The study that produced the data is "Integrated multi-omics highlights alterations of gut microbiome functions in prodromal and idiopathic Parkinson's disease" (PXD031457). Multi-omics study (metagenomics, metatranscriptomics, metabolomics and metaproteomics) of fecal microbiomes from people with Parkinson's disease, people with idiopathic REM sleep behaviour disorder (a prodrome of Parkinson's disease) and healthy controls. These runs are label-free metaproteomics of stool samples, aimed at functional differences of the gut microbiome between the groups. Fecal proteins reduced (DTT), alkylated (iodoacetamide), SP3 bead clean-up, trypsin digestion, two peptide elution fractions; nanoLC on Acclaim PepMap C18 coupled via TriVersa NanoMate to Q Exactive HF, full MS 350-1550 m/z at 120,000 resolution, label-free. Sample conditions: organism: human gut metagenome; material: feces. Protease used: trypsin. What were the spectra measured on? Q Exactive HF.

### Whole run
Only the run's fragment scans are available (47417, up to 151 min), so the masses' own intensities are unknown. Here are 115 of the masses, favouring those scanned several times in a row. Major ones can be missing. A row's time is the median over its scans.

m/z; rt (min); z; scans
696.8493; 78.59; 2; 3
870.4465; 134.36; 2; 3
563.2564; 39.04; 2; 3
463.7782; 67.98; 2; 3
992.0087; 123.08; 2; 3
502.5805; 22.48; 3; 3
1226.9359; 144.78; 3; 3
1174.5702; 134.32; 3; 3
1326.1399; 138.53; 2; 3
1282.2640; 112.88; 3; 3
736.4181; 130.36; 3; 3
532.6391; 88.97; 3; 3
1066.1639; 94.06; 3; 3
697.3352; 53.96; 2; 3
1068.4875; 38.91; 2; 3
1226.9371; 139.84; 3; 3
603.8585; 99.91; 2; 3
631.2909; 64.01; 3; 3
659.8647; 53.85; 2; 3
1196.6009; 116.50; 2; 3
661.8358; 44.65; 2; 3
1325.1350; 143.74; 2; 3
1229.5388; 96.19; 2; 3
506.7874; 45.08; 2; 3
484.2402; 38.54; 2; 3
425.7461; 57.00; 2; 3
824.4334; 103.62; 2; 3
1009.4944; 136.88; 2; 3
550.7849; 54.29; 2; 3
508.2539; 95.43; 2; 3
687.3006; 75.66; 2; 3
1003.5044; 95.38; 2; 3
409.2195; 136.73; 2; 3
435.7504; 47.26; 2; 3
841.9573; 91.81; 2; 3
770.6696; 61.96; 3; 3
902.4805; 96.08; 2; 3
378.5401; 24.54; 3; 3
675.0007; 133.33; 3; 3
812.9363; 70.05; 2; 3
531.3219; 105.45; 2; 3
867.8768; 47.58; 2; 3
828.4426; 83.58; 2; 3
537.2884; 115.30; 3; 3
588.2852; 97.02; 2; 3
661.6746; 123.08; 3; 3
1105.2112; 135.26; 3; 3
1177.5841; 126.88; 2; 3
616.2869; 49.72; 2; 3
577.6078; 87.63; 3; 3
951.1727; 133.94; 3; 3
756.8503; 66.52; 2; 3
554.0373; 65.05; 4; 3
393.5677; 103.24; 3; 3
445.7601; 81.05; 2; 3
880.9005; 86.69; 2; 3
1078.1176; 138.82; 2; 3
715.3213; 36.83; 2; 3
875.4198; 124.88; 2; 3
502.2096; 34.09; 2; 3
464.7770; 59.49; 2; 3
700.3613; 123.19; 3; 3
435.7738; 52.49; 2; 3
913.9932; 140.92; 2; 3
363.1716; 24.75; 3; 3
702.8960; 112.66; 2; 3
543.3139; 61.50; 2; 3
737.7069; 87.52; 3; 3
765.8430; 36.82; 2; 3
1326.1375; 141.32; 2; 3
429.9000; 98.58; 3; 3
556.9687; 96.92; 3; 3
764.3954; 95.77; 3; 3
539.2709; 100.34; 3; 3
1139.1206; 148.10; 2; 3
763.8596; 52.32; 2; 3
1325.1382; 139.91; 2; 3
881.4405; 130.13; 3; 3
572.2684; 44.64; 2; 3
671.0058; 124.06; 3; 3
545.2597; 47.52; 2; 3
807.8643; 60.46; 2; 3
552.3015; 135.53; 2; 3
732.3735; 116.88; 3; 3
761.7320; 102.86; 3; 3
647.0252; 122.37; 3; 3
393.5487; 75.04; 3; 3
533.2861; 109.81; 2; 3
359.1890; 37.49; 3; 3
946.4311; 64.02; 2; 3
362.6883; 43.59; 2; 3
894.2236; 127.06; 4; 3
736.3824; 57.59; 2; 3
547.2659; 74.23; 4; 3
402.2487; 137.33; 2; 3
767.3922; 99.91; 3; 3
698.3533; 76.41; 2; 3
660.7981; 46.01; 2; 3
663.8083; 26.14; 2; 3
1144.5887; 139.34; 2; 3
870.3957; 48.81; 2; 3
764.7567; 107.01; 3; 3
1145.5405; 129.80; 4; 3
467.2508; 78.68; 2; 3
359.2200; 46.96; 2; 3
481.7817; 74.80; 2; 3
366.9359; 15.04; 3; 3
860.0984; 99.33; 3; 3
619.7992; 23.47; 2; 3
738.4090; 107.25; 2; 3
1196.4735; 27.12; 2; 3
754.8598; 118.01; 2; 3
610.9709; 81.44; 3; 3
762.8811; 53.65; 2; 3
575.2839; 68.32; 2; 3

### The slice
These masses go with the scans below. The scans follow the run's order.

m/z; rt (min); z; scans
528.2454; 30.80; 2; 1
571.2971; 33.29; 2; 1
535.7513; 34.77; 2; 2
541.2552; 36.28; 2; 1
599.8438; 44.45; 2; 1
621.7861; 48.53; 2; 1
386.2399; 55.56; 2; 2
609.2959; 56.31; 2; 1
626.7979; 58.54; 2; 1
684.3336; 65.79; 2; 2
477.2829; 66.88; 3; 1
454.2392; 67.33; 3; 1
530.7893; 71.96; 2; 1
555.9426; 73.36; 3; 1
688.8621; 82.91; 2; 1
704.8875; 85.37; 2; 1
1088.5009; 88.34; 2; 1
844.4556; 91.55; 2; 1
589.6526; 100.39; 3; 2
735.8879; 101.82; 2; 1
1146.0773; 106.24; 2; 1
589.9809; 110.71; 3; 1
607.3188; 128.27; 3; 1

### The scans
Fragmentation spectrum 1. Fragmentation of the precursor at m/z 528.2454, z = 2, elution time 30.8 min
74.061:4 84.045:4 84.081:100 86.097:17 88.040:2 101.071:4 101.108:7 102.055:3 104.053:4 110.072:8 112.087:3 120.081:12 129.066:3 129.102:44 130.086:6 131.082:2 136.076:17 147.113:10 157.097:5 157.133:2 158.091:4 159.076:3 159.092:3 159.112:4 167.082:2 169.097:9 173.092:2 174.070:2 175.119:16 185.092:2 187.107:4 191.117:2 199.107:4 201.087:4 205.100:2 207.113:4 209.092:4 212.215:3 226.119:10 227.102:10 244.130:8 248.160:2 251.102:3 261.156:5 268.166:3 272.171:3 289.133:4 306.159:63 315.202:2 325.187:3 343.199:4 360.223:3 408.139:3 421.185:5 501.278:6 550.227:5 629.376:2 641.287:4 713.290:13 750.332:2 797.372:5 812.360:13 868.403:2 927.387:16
Ion assignments:
* 175.119 = y1 +R
* 306.159 = y2 +M
* 421.185 = y3 +D
* 550.227 = y4 +E
* 713.290 = y5 +Y
* 812.360 = y6 +V
* 927.387 = y7 +D
* 244.130 = b2 +KD
* 343.199 = b3 +V
* 750.332 = b6 +YED
* 158.091 = y1-NH3
* 289.133 = y2-NH3
* 226.119 = b2-H2O
* 227.102 = b2-NH3
* 325.187 = b3-H2O
* 101.108 = a1
* 315.202 = a3
* 408.139 = internal YED
* 84.045 = imm E-H2O
* 84.081 = imm K-NH3
* 88.040 = imm D
* 102.055 = imm E
* 104.053 = imm M
* 112.087 = imm R-NH3
* 136.076 = imm Y
Suggested sequence: KDVYEDMR, probability 0.99

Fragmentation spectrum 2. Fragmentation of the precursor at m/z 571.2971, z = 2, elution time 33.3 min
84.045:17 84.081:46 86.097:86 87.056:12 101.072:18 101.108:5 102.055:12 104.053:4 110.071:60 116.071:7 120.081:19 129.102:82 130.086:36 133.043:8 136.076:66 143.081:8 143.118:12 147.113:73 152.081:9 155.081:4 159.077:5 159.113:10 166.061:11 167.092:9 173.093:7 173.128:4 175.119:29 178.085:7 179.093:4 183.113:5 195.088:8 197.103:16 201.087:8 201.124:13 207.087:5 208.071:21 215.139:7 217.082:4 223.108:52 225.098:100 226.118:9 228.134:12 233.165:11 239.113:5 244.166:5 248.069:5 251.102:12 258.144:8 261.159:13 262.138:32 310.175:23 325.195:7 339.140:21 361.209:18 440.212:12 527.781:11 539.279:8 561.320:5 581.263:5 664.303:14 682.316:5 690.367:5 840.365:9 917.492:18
Ion assignments:
* 147.113 = y1 +K
* 262.138 = y2 +D
* 361.209 = y3 +V
* 561.320 = y5 +TV
* 690.367 = y6 +E
* 917.492 = y8 +NL
* 527.781 = y9^2 +H
* 225.098 = b2 +SH
* 339.140 = b3 +N
* 581.263 = b5 +LE
* 682.316 = b6 +T
* 129.102 = y1-H2O
* 130.086 = y1-NH3
* 207.087 = b2-H2O
* 664.303 = b6-H2O
* 197.103 = a2
* 173.128 = internal TV-CO
* 183.113 = internal TV-H2O
* 201.124 = internal TV
* 228.134 = internal NL
* 84.045 = imm E-H2O
* 84.081 = imm K-NH3
* 86.097 = imm L/I
* 87.056 = imm N
* 101.108 = imm K
* 102.055 = imm E
* 110.071 = imm H
Suggested sequence: SHNLETVVDK, probability 0.99

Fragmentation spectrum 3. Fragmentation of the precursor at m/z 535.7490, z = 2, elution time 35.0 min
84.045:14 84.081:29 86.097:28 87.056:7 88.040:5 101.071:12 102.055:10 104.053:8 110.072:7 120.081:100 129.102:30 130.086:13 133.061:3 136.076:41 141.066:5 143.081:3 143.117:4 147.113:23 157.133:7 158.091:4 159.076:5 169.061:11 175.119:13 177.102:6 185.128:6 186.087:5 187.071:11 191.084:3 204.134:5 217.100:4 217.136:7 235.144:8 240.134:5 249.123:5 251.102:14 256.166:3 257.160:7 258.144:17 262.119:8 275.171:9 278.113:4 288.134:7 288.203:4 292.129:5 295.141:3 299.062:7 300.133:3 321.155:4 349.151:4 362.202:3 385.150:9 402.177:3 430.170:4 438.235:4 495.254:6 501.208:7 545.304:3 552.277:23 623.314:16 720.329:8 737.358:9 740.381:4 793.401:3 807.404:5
Ion assignments:
* 147.113 = y1 +K
* 275.171 = y2 +Q
* 438.235 = y3 +Y
* 495.254 = y4 +G
* 552.277 = y5 +G
* 623.314 = y6 +A
* 737.358 = y7 +N
* 187.071 = b2 +EG
* 129.102 = y1-H2O
* 130.086 = y1-NH3
* 257.160 = y2-H2O
* 258.144 = y2-NH3
* 720.329 = y7-NH3
* 169.061 = b2-H2O
* 430.170 = b4-H2O
* 501.208 = b5-H2O
* 102.055 = a1
* 159.076 = a2
* 158.091 = internal NA-CO
* 186.087 = internal NA
* 262.119 = internal FN
* 278.113 = internal GGY
* 292.129 = internal YQ
* 349.151 = internal GYQ
* 84.045 = imm E-H2O
* 84.081 = imm K-NH3
* 87.056 = imm N
* 101.071 = imm Q
* 120.081 = imm F
* 136.076 = imm Y
Suggested sequence: EGFNAGGYQK, probability 0.99

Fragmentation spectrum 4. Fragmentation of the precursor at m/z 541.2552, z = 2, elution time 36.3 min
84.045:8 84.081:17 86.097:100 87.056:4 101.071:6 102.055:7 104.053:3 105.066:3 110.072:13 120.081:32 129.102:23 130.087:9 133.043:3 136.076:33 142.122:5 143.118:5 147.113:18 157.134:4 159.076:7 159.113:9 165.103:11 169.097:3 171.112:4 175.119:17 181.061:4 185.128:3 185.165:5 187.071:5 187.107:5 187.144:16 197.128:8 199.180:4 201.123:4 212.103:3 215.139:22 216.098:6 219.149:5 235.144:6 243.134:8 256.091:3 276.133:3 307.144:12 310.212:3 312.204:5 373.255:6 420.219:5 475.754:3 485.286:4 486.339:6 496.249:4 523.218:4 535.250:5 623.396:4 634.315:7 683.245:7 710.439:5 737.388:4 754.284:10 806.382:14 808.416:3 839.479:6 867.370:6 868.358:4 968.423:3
Ion assignments:
* 147.113 = y1 +K
* 307.144 = y2 +C[Carbamidomethyl]
* 523.218 = y4 +TD
* 683.245 = y5 +C[Carbamidomethyl]
* 754.284 = y6 +A
* 867.370 = y7 +L
* 968.423 = y8 +T
* 215.139 = b2 +IT
* 129.102 = y1-H2O
* 130.087 = y1-NH3
* 197.128 = b2-H2O
* 310.212 = b3-H2O
* 187.144 = a2
* 84.081 = imm K-NH3
* 86.097 = imm L/I
* 133.043 = imm C(cam)
Suggested sequence: ITLAC[Carbamidomethyl]TDC[Carbamidomethyl]K, probability 0.99
Probable second peptide in the scan: LEESHIVVR/2 at m/z 541.30, with y1 175.119, b2 243.134, y3 373.255, y4 486.339, y5 623.396, b7 808.416, y7 839.479

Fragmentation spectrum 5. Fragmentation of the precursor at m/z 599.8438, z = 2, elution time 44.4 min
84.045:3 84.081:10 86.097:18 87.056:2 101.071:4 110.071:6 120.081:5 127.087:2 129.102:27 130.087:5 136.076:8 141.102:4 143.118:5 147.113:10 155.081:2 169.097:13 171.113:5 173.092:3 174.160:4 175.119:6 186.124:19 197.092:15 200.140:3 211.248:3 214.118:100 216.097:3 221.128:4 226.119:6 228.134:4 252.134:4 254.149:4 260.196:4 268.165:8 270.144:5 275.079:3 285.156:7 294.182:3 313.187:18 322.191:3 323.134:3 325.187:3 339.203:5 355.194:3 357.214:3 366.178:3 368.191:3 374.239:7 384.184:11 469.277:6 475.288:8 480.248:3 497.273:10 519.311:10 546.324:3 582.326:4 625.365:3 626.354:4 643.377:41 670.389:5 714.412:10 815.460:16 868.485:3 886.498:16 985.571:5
Ion assignments:
* 147.113 = y1 +K
* 260.196 = y2 +I
* 374.239 = y3 +N
* 475.288 = y4 +T
* 546.324 = y5 +A
* 643.377 = y6 +P
* 322.191 = y6^2
* 714.412 = y7 +A
* 815.460 = y8 +T
* 886.498 = y9 +A
* 985.571 = y10 +V
* 214.118 = b2 +VN
* 313.187 = b3 +V
* 129.102 = y1-H2O
* 130.087 = y1-NH3
* 357.214 = y3-NH3
* 625.365 = y6-H2O
* 626.354 = y6-NH3
* 868.485 = y9-H2O
* 197.092 = b2-NH3
* 186.124 = a2
* 141.102 = internal AP-CO
* 143.118 = internal VA-CO
* 155.081 = internal AT-H2O
* 169.097 = internal AP
* 171.113 = internal VA
* 173.092 = internal AT
* 200.140 = internal NI-CO
* 216.097 = internal TN
* 228.134 = internal NI
* 252.134 = internal TAP-H2O
* 270.144 = internal TAP
* 285.156 = internal NVA
* 384.184 = internal PATN
* 497.273 = internal PATNI
* 84.081 = imm K-NH3
* 86.097 = imm L/I
* 87.056 = imm N
Suggested sequence: VNVATAPATNIK, probability 0.99

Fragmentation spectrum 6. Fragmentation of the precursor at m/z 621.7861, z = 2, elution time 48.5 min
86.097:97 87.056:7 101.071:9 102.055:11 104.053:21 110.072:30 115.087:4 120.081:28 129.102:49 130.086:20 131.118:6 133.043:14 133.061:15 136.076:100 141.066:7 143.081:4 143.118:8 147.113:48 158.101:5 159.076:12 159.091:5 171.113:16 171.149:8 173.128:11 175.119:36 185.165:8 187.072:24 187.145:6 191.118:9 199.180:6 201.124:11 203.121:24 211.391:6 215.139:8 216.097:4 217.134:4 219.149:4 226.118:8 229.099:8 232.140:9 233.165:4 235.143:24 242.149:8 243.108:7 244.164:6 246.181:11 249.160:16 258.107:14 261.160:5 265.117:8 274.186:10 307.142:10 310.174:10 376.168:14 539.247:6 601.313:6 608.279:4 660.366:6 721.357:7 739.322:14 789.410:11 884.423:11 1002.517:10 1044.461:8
Ion assignments:
* 147.113 = y1 +K
* 539.247 = y4 +NYD
* 739.322 = y6 +AE
* 187.072 = b2 +GE
* 258.107 = b3 +A
* 129.102 = y1-H2O
* 130.086 = y1-NH3
* 159.076 = a2
* 87.056 = imm N
* 102.055 = imm E
* 120.081 = imm F
* 136.076 = imm Y
Suggested sequence: GEAFVAENYDK, probability 0.98

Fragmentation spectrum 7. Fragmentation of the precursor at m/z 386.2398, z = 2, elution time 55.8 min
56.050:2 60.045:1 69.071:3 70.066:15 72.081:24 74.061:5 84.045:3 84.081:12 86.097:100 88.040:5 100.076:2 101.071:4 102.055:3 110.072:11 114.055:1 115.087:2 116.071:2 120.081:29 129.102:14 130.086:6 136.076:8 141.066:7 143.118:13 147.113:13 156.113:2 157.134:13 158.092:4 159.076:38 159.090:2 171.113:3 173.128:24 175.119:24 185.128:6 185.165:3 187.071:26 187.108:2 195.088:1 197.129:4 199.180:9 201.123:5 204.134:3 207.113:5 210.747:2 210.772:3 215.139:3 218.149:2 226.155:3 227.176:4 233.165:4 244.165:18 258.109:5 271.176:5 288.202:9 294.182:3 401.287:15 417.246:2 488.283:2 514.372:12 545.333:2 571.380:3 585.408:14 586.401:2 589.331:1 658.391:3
Ion assignments:
* 175.119 = y1 +R
* 288.202 = y2 +L
* 401.287 = y3 +L
* 514.372 = y4 +L
* 585.408 = y5 +A
* 187.071 = b2 +DA
* 258.109 = b3 +A
* 158.092 = y1-NH3
* 271.176 = y2-NH3
* 88.040 = a1
* 159.076 = a2
* 157.134 = internal AL-CO
* 185.128 = internal AL
* 199.180 = internal LL-CO
* 227.176 = internal LL
* 86.097 = imm L/I
Suggested sequence: DAALLLR, probability 0.75

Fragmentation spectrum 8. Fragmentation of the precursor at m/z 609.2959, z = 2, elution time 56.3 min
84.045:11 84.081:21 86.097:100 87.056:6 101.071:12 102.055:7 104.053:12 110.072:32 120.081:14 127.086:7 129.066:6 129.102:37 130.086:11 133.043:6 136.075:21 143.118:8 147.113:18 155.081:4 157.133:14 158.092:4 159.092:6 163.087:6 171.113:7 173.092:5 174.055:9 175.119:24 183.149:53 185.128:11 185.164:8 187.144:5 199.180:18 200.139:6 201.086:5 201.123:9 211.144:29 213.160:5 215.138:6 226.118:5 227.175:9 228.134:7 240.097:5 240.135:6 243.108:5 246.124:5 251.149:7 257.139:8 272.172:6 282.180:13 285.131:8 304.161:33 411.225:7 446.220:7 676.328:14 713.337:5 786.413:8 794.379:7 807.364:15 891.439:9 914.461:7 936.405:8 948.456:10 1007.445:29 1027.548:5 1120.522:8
Ion assignments:
* 175.119 = y1 +R
* 304.161 = y2 +E
* 676.328 = y6
* 807.364 = y7 +M
* 936.405 = y8 +E
* 1007.445 = y9 +A
* 1120.522 = y10 +L
* 211.144 = b2 +PL
* 282.180 = b3 +A
* 411.225 = b4 +E
* 158.092 = y1-NH3
* 183.149 = a2
* 143.118 = internal GL-CO
* 157.133 = internal LA-CO
* 171.113 = internal GL
* 173.092 = internal AE-CO
* 185.128 = internal LA
* 201.086 = internal AE
* 201.123 = internal LS
* 84.045 = imm E-H2O
* 86.097 = imm L/I
* 102.055 = imm E
* 104.053 = imm M
Suggested sequence: PLAEMGLSDER, probability 0.99

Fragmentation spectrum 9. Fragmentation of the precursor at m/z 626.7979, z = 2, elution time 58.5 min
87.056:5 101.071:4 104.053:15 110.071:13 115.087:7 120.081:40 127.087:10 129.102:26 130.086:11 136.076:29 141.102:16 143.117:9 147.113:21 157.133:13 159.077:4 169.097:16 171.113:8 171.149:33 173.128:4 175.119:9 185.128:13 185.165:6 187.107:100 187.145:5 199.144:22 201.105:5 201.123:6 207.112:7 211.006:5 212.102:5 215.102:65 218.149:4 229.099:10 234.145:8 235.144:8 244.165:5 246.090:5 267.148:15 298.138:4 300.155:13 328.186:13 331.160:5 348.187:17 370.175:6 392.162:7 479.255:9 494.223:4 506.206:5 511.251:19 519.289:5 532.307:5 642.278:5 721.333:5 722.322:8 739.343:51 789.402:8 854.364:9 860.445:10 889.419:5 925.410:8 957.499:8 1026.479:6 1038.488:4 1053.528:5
Ion assignments:
* 147.113 = y1 +K
* 234.145 = y2 +S
* 348.187 = y3 +N
* 511.251 = y4 +Y
* 739.343 = y6 +PM
* 370.175 = y6^2
* 854.364 = y7 +D
* 925.410 = y8 +A
* 1038.488 = y9 +L
* 215.102 = b2 +DV
* 328.186 = b3 +L
* 129.102 = y1-H2O
* 130.086 = y1-NH3
* 331.160 = y3-NH3
* 494.223 = y4-NH3
* 721.333 = y6-H2O
* 722.322 = y6-NH3
* 187.107 = a2
* 157.133 = internal LA-CO
* 185.128 = internal LA
* 201.105 = internal PM-CO
* 229.099 = internal PM
* 300.155 = internal LAD
* 392.162 = internal PMY
* 506.206 = internal PMYN
* 87.056 = imm N
* 104.053 = imm M
* 136.076 = imm Y
Suggested sequence: DVLADPMYNSK, probability 0.99

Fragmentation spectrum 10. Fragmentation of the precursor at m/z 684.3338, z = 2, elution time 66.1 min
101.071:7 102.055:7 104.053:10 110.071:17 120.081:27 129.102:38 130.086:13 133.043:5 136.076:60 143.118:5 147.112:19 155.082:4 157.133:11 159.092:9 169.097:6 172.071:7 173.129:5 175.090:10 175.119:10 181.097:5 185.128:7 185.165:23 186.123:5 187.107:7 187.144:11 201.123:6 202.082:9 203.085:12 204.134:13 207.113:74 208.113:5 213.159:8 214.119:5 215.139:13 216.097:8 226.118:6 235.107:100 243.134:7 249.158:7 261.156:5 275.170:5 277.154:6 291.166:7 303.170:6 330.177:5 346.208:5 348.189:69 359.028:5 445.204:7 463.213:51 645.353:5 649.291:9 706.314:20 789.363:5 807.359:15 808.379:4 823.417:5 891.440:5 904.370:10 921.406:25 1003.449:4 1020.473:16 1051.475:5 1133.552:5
Ion assignments:
* 147.112 = y1 +K
* 204.134 = y2 +G
* 291.166 = y3 +S
* 463.213 = y5 +N[Deamidated]G
* 649.291 = y6 +W
* 706.314 = y7 +G
* 807.359 = y8 +T
* 921.406 = y9 +N
* 1133.552 = y11 +LV
* 235.107 = b2 +AY
* 348.189 = b3 +L
* 1020.473 = b9
* 129.102 = y1-H2O
* 130.086 = y1-NH3
* 186.123 = y2-H2O
* 187.107 = y2-NH3
* 445.204 = y5-H2O
* 904.370 = y9-NH3
* 330.177 = b3-H2O
* 1003.449 = b9-NH3
* 207.113 = a2
* 185.165 = internal LV-CO
* 202.082 = internal GSG
* 213.159 = internal LV
* 214.119 = internal VN
* 216.097 = internal NT
* 249.158 = internal YL-CO
* 277.154 = internal YL
* 136.076 = imm Y
* 159.092 = imm W
* 208.113 = a2 M+1
Suggested sequence: AYLVNTGWN[Deamidated]GSGK, probability 0.95

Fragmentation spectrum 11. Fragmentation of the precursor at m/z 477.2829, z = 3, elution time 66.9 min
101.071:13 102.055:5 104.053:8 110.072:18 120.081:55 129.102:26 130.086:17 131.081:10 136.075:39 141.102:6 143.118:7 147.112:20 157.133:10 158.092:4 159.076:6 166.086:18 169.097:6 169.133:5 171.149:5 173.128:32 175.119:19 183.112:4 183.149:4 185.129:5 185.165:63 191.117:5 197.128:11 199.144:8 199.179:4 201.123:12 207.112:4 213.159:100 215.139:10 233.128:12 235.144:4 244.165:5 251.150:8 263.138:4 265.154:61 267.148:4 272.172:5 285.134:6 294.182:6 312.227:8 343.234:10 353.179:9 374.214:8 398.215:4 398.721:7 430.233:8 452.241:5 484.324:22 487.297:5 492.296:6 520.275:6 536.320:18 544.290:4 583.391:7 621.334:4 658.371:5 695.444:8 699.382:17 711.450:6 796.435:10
Ion assignments:
* 147.112 = y1 +K
* 343.234 = y3 +PV
* 695.444 = y7
* 201.123 = b2 +TV
* 452.241 = b8^2
* 129.102 = y1-H2O
* 130.086 = y1-NH3
* 183.112 = b2-H2O
* 173.128 = a2
* 398.215 = internal LHF
* 110.072 = imm H
* 120.081 = imm F
Suggested sequence: TVLHFHPALAPVK, probability 0.90

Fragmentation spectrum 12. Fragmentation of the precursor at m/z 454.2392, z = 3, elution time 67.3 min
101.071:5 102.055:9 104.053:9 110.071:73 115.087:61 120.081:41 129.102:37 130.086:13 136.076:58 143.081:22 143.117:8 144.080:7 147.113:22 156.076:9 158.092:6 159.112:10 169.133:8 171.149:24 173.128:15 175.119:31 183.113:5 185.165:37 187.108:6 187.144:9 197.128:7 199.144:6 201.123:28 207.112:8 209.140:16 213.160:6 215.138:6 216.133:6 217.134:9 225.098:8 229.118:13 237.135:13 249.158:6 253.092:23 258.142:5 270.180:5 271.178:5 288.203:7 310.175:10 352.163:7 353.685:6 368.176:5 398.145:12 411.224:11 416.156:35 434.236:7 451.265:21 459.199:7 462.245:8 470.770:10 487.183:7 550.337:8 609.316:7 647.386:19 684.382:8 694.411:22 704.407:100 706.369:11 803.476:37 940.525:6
Ion assignments:
* 175.119 = y1 +R
* 288.203 = y2 +L
* 451.265 = y3 +Y
* 550.337 = y4 +V
* 647.386 = y5 +P
* 704.407 = y6 +G
* 803.476 = y7 +V
* 940.525 = y8 +H
* 470.770 = y8^2
* 143.081 = b2 +AA
* 158.092 = y1-NH3
* 271.178 = y2-NH3
* 434.236 = y3-NH3
* 115.087 = a2
* 169.133 = internal PV-CO
* 197.128 = internal PV
* 209.140 = internal HV-CO
* 225.098 = internal DH-CO
* 237.135 = internal HV
* 253.092 = internal DH
* 352.163 = internal DHV
* 416.156 = internal YDH
* 110.071 = imm H
* 136.076 = imm Y
Suggested sequence: AAYDHVGPVYLR, probability 0.99

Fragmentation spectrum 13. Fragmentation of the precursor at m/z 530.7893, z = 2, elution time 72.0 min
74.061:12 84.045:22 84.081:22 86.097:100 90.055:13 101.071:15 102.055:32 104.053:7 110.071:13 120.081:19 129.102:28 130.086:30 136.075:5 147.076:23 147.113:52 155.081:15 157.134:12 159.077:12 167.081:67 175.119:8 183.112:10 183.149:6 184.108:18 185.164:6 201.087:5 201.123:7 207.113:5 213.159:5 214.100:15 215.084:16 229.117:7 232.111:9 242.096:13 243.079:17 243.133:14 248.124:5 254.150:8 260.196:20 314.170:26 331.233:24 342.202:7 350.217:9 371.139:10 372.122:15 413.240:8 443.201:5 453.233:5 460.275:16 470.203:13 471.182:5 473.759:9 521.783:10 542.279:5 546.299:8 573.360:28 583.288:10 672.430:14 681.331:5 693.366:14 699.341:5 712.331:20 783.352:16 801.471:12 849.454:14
Ion assignments:
* 147.113 = y1 +K
* 260.196 = y2 +I
* 331.233 = y3 +A
* 460.275 = y4 +E
* 573.360 = y5 +L
* 672.430 = y6 +V
* 801.471 = y7 +E
* 129.102 = y1-H2O
* 130.086 = y1-NH3
* 242.096 = b2-H2O
* 243.079 = b2-NH3
* 371.139 = b3-H2O
* 372.122 = b3-NH3
* 470.203 = b4-H2O
* 583.288 = b5-H2O
* 712.331 = b6-H2O
* 101.071 = a1
* 232.111 = a2
* 521.783 = p-H2O^2
* 185.164 = internal VL-CO
* 201.087 = internal EA
* 201.123 = internal EV-CO
* 213.159 = internal VL
* 229.117 = internal EV
* 243.133 = internal LE
* 314.170 = internal LEA
* 342.202 = internal EVL
* 413.240 = internal VLEA
* 84.045 = imm E-H2O
* 84.081 = imm K-NH3
* 86.097 = imm L/I
* 102.055 = imm E
* 104.053 = imm M
Suggested sequence: QMEVLEAIK, probability 0.99

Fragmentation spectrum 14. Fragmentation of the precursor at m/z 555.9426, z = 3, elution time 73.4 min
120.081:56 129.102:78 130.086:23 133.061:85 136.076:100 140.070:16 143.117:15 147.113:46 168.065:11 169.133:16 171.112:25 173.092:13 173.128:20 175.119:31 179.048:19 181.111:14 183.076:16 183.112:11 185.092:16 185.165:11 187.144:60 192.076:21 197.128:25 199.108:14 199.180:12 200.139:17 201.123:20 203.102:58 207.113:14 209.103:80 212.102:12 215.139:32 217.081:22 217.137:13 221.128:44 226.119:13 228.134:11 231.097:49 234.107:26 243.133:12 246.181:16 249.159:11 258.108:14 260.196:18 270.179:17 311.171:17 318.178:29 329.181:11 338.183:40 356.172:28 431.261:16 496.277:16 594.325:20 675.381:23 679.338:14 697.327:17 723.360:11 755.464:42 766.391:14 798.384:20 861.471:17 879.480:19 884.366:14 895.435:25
Ion assignments:
* 147.113 = y1 +K
* 318.178 = y3 +GN
* 431.261 = y4 +L
* 594.325 = y5 +Y
* 723.360 = y6 +E
* 171.112 = b2 +LG
* 679.338 = b6
* 129.102 = y1-H2O
* 130.086 = y1-NH3
* 143.117 = a2
* 136.076 = imm Y
Suggested sequence: LGLHEEYTEYLGNK, probability 0.99

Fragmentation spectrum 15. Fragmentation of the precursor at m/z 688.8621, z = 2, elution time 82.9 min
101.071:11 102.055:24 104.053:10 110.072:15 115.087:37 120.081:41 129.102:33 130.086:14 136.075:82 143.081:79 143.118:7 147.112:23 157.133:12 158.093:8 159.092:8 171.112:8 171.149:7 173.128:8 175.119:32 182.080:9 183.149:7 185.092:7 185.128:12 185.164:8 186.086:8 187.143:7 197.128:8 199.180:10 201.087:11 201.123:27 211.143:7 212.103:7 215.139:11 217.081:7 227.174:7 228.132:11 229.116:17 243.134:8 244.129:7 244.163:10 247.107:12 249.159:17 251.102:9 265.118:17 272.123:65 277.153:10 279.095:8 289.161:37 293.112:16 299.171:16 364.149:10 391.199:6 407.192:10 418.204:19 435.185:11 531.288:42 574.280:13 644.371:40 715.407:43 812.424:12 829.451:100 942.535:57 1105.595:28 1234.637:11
Ion assignments:
* 175.119 = y1 +R
* 289.161 = y2 +N
* 418.204 = y3 +E
* 531.288 = y4 +I
* 644.371 = y5 +I
* 715.407 = y6 +A
* 829.451 = y7 +N
* 942.535 = y8 +L
* 1105.595 = y9 +Y
* 1234.637 = y10 +E
* 143.081 = b2 +AA
* 272.123 = b3 +E
* 435.185 = b4 +Y
* 158.093 = y1-NH3
* 812.424 = y7-NH3
* 115.087 = a2
* 244.129 = a3
* 407.192 = a4
* 157.133 = internal AI-CO
* 185.128 = internal AI
* 186.086 = internal NA
* 199.180 = internal II-CO
* 201.087 = internal AE
* 215.139 = internal IE-CO
* 227.174 = internal II
* 228.132 = internal LN
* 243.134 = internal IE
* 249.159 = internal YL-CO
* 265.118 = internal EY-CO
* 277.153 = internal YL
* 293.112 = internal EY
* 299.171 = internal LNA
* 364.149 = internal AEY
* 391.199 = internal YLN
* 102.055 = imm E
* 136.075 = imm Y
Suggested sequence: AAEYLNAIIENR, probability 0.99

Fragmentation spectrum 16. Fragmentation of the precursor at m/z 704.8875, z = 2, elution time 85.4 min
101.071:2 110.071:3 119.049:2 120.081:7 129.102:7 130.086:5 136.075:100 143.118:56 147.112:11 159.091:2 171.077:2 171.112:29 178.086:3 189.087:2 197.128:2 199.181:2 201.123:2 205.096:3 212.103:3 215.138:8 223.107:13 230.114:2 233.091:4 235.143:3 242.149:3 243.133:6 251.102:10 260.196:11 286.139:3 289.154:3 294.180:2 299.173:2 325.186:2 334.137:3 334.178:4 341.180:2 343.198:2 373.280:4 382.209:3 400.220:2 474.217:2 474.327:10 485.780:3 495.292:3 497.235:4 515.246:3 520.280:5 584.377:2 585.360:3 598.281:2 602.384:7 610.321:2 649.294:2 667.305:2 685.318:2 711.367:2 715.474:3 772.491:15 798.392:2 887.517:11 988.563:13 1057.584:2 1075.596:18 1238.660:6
Ion assignments:
* 147.112 = y1 +K
* 260.196 = y2 +L
* 373.280 = y3 +I
* 474.327 = y4 +T
* 602.384 = y5 +Q
* 715.474 = y6 +L
* 772.491 = y7 +G
* 887.517 = y8 +D
* 988.563 = y9 +T
* 1075.596 = y10 +S
* 1238.660 = y11 +Y
* 171.112 = b2 +AV
* 334.178 = b3 +Y
* 129.102 = y1-H2O
* 130.086 = y1-NH3
* 584.377 = y5-H2O
* 585.360 = y5-NH3
* 485.780 = y9-H2O^2
* 1057.584 = y10-H2O
* 143.118 = a2
* 171.077 = internal ST-H2O
* 189.087 = internal ST
* 197.128 = internal TI-H2O
* 212.103 = internal QT-H2O
* 215.138 = internal TI
* 223.107 = internal YS-CO
* 230.114 = internal QT
* 233.091 = internal YS-H2O
* 242.149 = internal LQ
* 251.102 = internal YS
* 286.139 = internal DGL
* 299.173 = internal GLQ
* 325.186 = internal LQT-H2O
* 343.198 = internal LQT
* 400.220 = internal GLQT
* 101.071 = imm Q
* 136.075 = imm Y
Suggested sequence: AVYSTDGLQTILK, probability 0.99

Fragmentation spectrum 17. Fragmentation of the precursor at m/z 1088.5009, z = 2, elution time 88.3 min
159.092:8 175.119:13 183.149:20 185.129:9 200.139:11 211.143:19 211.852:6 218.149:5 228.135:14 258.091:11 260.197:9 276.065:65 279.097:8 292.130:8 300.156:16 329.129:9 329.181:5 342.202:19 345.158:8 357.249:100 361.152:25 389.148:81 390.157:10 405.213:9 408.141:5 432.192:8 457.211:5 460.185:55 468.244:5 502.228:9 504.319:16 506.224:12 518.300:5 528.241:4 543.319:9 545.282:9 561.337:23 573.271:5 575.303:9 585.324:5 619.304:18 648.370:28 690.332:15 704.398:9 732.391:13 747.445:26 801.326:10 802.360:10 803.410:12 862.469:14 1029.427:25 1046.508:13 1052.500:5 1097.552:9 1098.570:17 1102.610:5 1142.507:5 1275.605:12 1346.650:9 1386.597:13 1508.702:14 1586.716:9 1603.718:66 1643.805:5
Ion assignments:
* 218.149 = y2 +AK
* 575.303 = y5 +LED
* 690.332 = y6 +D
* 803.410 = y7 +L
* 1046.508 = y9 +NE
* 1275.605 = y11 +TQ
* 1346.650 = y12 +A
* 1603.718 = y14 +PC[Carbamidomethyl]
* 802.360 = y14^2
* 276.065 = b2 +C[Carbamidomethyl]D
* 389.148 = b3 +I
* 460.185 = b4 +A
* 573.271 = b5 +L
* 200.139 = y2-H2O
* 1586.716 = y14-NH3
* 361.152 = a3
* 432.192 = a4
* 300.156 = internal DIA
* 329.129 = internal PC[Carbamidomethyl]A
* 342.202 = internal LDL
Suggested sequence: C[Carbamidomethyl]DIALPC[Carbamidomethyl]ATQNELDLEDAK, probability 0.99

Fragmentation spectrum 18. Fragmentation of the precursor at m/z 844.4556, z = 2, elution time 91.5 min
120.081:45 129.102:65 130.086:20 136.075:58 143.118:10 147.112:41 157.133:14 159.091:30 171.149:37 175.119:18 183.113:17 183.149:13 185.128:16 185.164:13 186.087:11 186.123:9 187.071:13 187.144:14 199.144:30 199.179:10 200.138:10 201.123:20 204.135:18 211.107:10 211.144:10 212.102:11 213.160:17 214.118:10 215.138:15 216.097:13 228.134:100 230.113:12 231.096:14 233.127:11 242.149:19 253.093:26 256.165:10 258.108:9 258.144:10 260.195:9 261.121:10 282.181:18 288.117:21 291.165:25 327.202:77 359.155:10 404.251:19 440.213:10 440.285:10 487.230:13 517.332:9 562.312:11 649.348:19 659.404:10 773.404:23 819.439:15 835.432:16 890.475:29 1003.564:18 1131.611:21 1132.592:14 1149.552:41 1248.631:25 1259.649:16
Ion assignments:
* 147.112 = y1 +K
* 204.135 = y2 +G
* 291.165 = y3 +S
* 404.251 = y4 +L
* 517.332 = y5 +L
* 659.404 = y7 +AA
* 819.439 = y8 +C[Carbamidomethyl]
* 890.475 = y9 +A
* 1003.564 = y10 +L
* 1131.611 = y12 +GA
* 199.144 = b2 +VV
* 129.102 = y1-H2O
* 130.086 = y1-NH3
* 186.123 = y2-H2O
* 282.181 = b3-H2O
* 171.149 = a2
* 186.087 = internal GAG
* 242.149 = internal GAL
* 256.165 = internal ALA
* 258.108 = internal EGA
* 258.144 = internal LSG
* 288.117 = internal TEG
* 359.155 = internal TEGA
Suggested sequence: VVTEGAGALAC[Carbamidomethyl]AALLSGK, probability 0.99

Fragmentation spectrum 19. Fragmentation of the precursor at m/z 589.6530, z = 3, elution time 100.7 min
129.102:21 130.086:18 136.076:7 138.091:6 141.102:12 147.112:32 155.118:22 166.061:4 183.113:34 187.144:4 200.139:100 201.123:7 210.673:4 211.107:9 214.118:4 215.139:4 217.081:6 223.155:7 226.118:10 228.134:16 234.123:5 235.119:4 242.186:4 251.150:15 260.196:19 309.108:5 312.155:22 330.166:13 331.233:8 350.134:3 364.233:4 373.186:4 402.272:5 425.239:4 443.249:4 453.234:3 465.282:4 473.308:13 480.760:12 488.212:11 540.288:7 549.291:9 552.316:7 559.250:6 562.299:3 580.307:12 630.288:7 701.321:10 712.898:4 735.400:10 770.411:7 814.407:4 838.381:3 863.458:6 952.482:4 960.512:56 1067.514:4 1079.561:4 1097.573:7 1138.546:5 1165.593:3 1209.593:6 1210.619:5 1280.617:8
Ion assignments:
* 147.112 = y1 +K
* 260.196 = y2 +L
* 331.233 = y3 +A
* 402.272 = y4 +A
* 473.308 = y5 +A
* 735.400 = y7 +FD
* 863.458 = y8 +Q
* 960.512 = y9 +P
* 480.760 = y9^2
* 1097.573 = y10 +H
* 549.291 = y10^2
* 712.898 = y13^2 +TLL
* 770.411 = y14^2 +D
* 228.134 = b2 +NL
* 129.102 = y1-H2O
* 130.086 = y1-NH3
* 242.186 = y2-H2O
* 1079.561 = y10-H2O
* 540.288 = y10-H2O^2
* 211.107 = b2-NH3
* 200.139 = a2
* 187.144 = internal TL-CO
* 214.118 = internal AAA
* 215.139 = internal TL
* 217.081 = internal DT
* 223.155 = internal LH-CO
* 226.118 = internal PQ
* 235.119 = internal HP
* 251.150 = internal LH
* 312.155 = internal LDT-H2O
* 330.166 = internal LDT
* 364.233 = internal LLH
* 373.186 = internal PQF
* 443.249 = internal LDTL
* 465.282 = internal TLLH
* 488.212 = internal PQFD
* 559.250 = internal PQFDA
* 630.288 = internal PQFDAA
Suggested sequence: NLDTLLHPQFDAAALK, probability 0.99

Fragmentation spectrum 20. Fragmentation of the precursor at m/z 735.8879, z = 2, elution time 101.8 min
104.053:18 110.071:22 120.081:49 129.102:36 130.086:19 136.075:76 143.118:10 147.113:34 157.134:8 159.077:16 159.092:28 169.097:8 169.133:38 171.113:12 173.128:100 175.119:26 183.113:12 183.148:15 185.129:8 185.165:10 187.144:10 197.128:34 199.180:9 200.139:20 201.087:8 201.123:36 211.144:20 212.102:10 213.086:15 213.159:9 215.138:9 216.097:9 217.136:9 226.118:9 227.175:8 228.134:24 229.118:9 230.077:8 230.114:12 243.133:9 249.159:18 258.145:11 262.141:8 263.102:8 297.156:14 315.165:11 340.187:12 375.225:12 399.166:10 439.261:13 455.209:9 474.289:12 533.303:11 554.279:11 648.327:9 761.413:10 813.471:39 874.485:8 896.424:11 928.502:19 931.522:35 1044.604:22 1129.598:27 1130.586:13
Ion assignments:
* 147.113 = y1 +K
* 262.141 = y2 +D
* 375.225 = y3 +I
* 474.289 = y4 +V
* 813.471 = y7 +PLE
* 928.502 = y8 +D
* 201.123 = b2 +SL
* 258.145 = b3 +G
* 129.102 = y1-H2O
* 130.086 = y1-NH3
* 183.113 = b2-H2O
* 173.128 = a2
* 230.077 = internal GN[Deamidated]G
* 340.187 = internal PLE
Suggested sequence: SLGN[Deamidated]GIDPLEVIDK, probability 0.95

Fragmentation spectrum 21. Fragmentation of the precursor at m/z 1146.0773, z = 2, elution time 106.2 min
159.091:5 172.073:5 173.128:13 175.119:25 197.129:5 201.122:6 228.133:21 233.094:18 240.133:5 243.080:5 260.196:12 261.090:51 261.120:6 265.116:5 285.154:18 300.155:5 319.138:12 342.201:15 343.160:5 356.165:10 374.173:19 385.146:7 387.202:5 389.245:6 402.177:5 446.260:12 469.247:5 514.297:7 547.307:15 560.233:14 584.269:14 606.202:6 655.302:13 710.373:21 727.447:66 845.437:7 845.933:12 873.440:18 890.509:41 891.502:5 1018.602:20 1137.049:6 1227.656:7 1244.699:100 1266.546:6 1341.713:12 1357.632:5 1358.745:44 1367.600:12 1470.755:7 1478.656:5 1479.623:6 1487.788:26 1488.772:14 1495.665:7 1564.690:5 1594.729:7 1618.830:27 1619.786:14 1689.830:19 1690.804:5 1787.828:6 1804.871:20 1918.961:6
Ion assignments:
* 175.119 = y1 +R
* 389.245 = y3 +TI
* 727.447 = y6 +PQL
* 890.509 = y7 +Y
* 1018.602 = y8 +K
* 1244.699 = y10 +PE
* 1358.745 = y11 +N
* 1487.788 = y12 +E
* 1618.830 = y13 +M
* 845.437 = y14^2 +A
* 1804.871 = y15 +D
* 261.090 = b2 +EM
* 374.173 = b3 +L
* 1564.690 = b13
* 1227.656 = y10-NH3
* 1341.713 = y11-NH3
* 1470.755 = y12-NH3
* 243.080 = b2-H2O
* 356.165 = b3-H2O
* 469.247 = b4-H2O
* 584.269 = b5-H2O
* 655.302 = b6-H2O
* 233.094 = a2
* 300.155 = internal LDA
* 342.201 = internal LLD
* 845.933 = y14^2 M+1
Suggested sequence: EMLLDAMENPEKYPQLTIR, probability 0.99

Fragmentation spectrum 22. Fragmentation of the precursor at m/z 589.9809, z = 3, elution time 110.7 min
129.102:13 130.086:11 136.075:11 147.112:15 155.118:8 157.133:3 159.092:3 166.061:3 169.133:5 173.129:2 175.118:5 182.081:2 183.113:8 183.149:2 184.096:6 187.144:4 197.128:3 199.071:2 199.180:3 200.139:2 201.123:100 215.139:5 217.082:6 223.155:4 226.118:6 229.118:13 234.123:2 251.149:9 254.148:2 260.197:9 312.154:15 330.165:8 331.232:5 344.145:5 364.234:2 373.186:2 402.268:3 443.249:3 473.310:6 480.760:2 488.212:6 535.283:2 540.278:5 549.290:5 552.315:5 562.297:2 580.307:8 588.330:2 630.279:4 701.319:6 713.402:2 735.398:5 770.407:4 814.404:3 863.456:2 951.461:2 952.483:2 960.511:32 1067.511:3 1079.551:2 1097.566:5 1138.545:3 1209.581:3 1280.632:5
Relative to scan 19, this peptide measures about 0.98 Da heavier. The peaks in common include that scan's y5, y7, y8, y9, y9^2, y10, y10^2 and y14^2. Moved by the same mass: scan 19's b2 to 229.118.
Ion assignments:
* 147.112 = y1 +K
* 260.197 = y2 +L
* 331.232 = y3 +A
* 402.268 = y4 +A
* 473.310 = y5 +A
* 588.330 = y6 +D
* 735.398 = y7 +F
* 863.456 = y8 +Q
* 960.511 = y9 +P
* 480.760 = y9^2
* 1097.566 = y10 +H
* 549.290 = y10^2
* 770.407 = y14^2
* 229.118 = b2 +N[Deamidated]L
* 344.145 = b3 +D
* 129.102 = y1-H2O
* 130.086 = y1-NH3
* 1079.551 = y10-H2O
* 540.278 = y10-H2O^2
* 201.123 = a2
* 187.144 = internal TL-CO
* 197.128 = internal TL-H2O
* 199.071 = internal DT-H2O
* 215.139 = internal TL
* 217.082 = internal DT
* 223.155 = internal LH-CO
* 226.118 = internal PQ
* 251.149 = internal LH
* 312.154 = internal LDT-H2O
* 330.165 = internal LDT
* 364.234 = internal LLH
* 373.186 = internal PQF
* 443.249 = internal LDTL
* 488.212 = internal PQFD
Suggested sequence: N[Deamidated]LDTLLHPQFDAAALK, probability 0.95

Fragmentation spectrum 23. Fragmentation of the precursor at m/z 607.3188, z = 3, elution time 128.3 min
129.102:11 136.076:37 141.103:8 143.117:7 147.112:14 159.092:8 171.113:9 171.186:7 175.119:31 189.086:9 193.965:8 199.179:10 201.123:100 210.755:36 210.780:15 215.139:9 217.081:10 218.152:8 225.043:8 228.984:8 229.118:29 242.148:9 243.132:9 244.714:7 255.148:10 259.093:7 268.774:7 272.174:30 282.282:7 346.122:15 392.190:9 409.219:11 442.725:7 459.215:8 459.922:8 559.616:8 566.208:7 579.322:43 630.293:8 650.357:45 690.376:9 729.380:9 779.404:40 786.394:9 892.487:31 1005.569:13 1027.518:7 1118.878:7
Ion assignments:
* 175.119 = y1 +R
* 409.219 = y3 +FS
* 579.322 = y5 +GL
* 650.357 = y6 +A
* 779.404 = y7 +E
* 892.487 = y8 +L
* 1005.569 = y9 +I
* 229.118 = b2 +DL
* 392.190 = y3-NH3
* 201.123 = a2
* 143.117 = internal GL-CO
* 171.113 = internal GL
* 189.086 = internal SE-CO
* 215.139 = internal EL-CO
* 217.081 = internal SE
* 242.148 = internal LQ
* 243.132 = internal EL
* 259.093 = internal EE
* 346.122 = internal SEE
Suggested sequence: DLSEELQILEAGLFSR, probability 0.98

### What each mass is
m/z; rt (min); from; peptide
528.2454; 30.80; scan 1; KDVYEDMR
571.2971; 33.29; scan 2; SHNLETVVDK
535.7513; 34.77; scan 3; EGFNAGGYQK
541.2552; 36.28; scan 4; ITLAC[Carbamidomethyl]TDC[Carbamidomethyl]K
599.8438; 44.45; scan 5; VNVATAPATNIK
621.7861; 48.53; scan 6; GEAFVAENYDK
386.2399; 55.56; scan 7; DAALLLR (uncertain)
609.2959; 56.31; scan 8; PLAEMGLSDER
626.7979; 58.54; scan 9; DVLADPMYNSK
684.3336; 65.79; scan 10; AYLVNTGWN[Deamidated]GSGK
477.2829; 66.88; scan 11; TVLHFHPALAPVK
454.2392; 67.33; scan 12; AAYDHVGPVYLR
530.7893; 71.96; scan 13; QMEVLEAIK
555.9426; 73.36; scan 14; LGLHEEYTEYLGNK
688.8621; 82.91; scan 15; AAEYLNAIIENR
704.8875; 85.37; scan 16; AVYSTDGLQTILK
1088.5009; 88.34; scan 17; C[Carbamidomethyl]DIALPC[Carbamidomethyl]ATQNELDLEDAK
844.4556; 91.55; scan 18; VVTEGAGALAC[Carbamidomethyl]AALLSGK
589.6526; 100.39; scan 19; NLDTLLHPQFDAAALK
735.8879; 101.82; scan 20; SLGN[Deamidated]GIDPLEVIDK
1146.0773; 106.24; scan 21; EMLLDAMENPEKYPQLTIR
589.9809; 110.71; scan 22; N[Deamidated]LDTLLHPQFDAAALK
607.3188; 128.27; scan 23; DLSEELQILEAGLFSR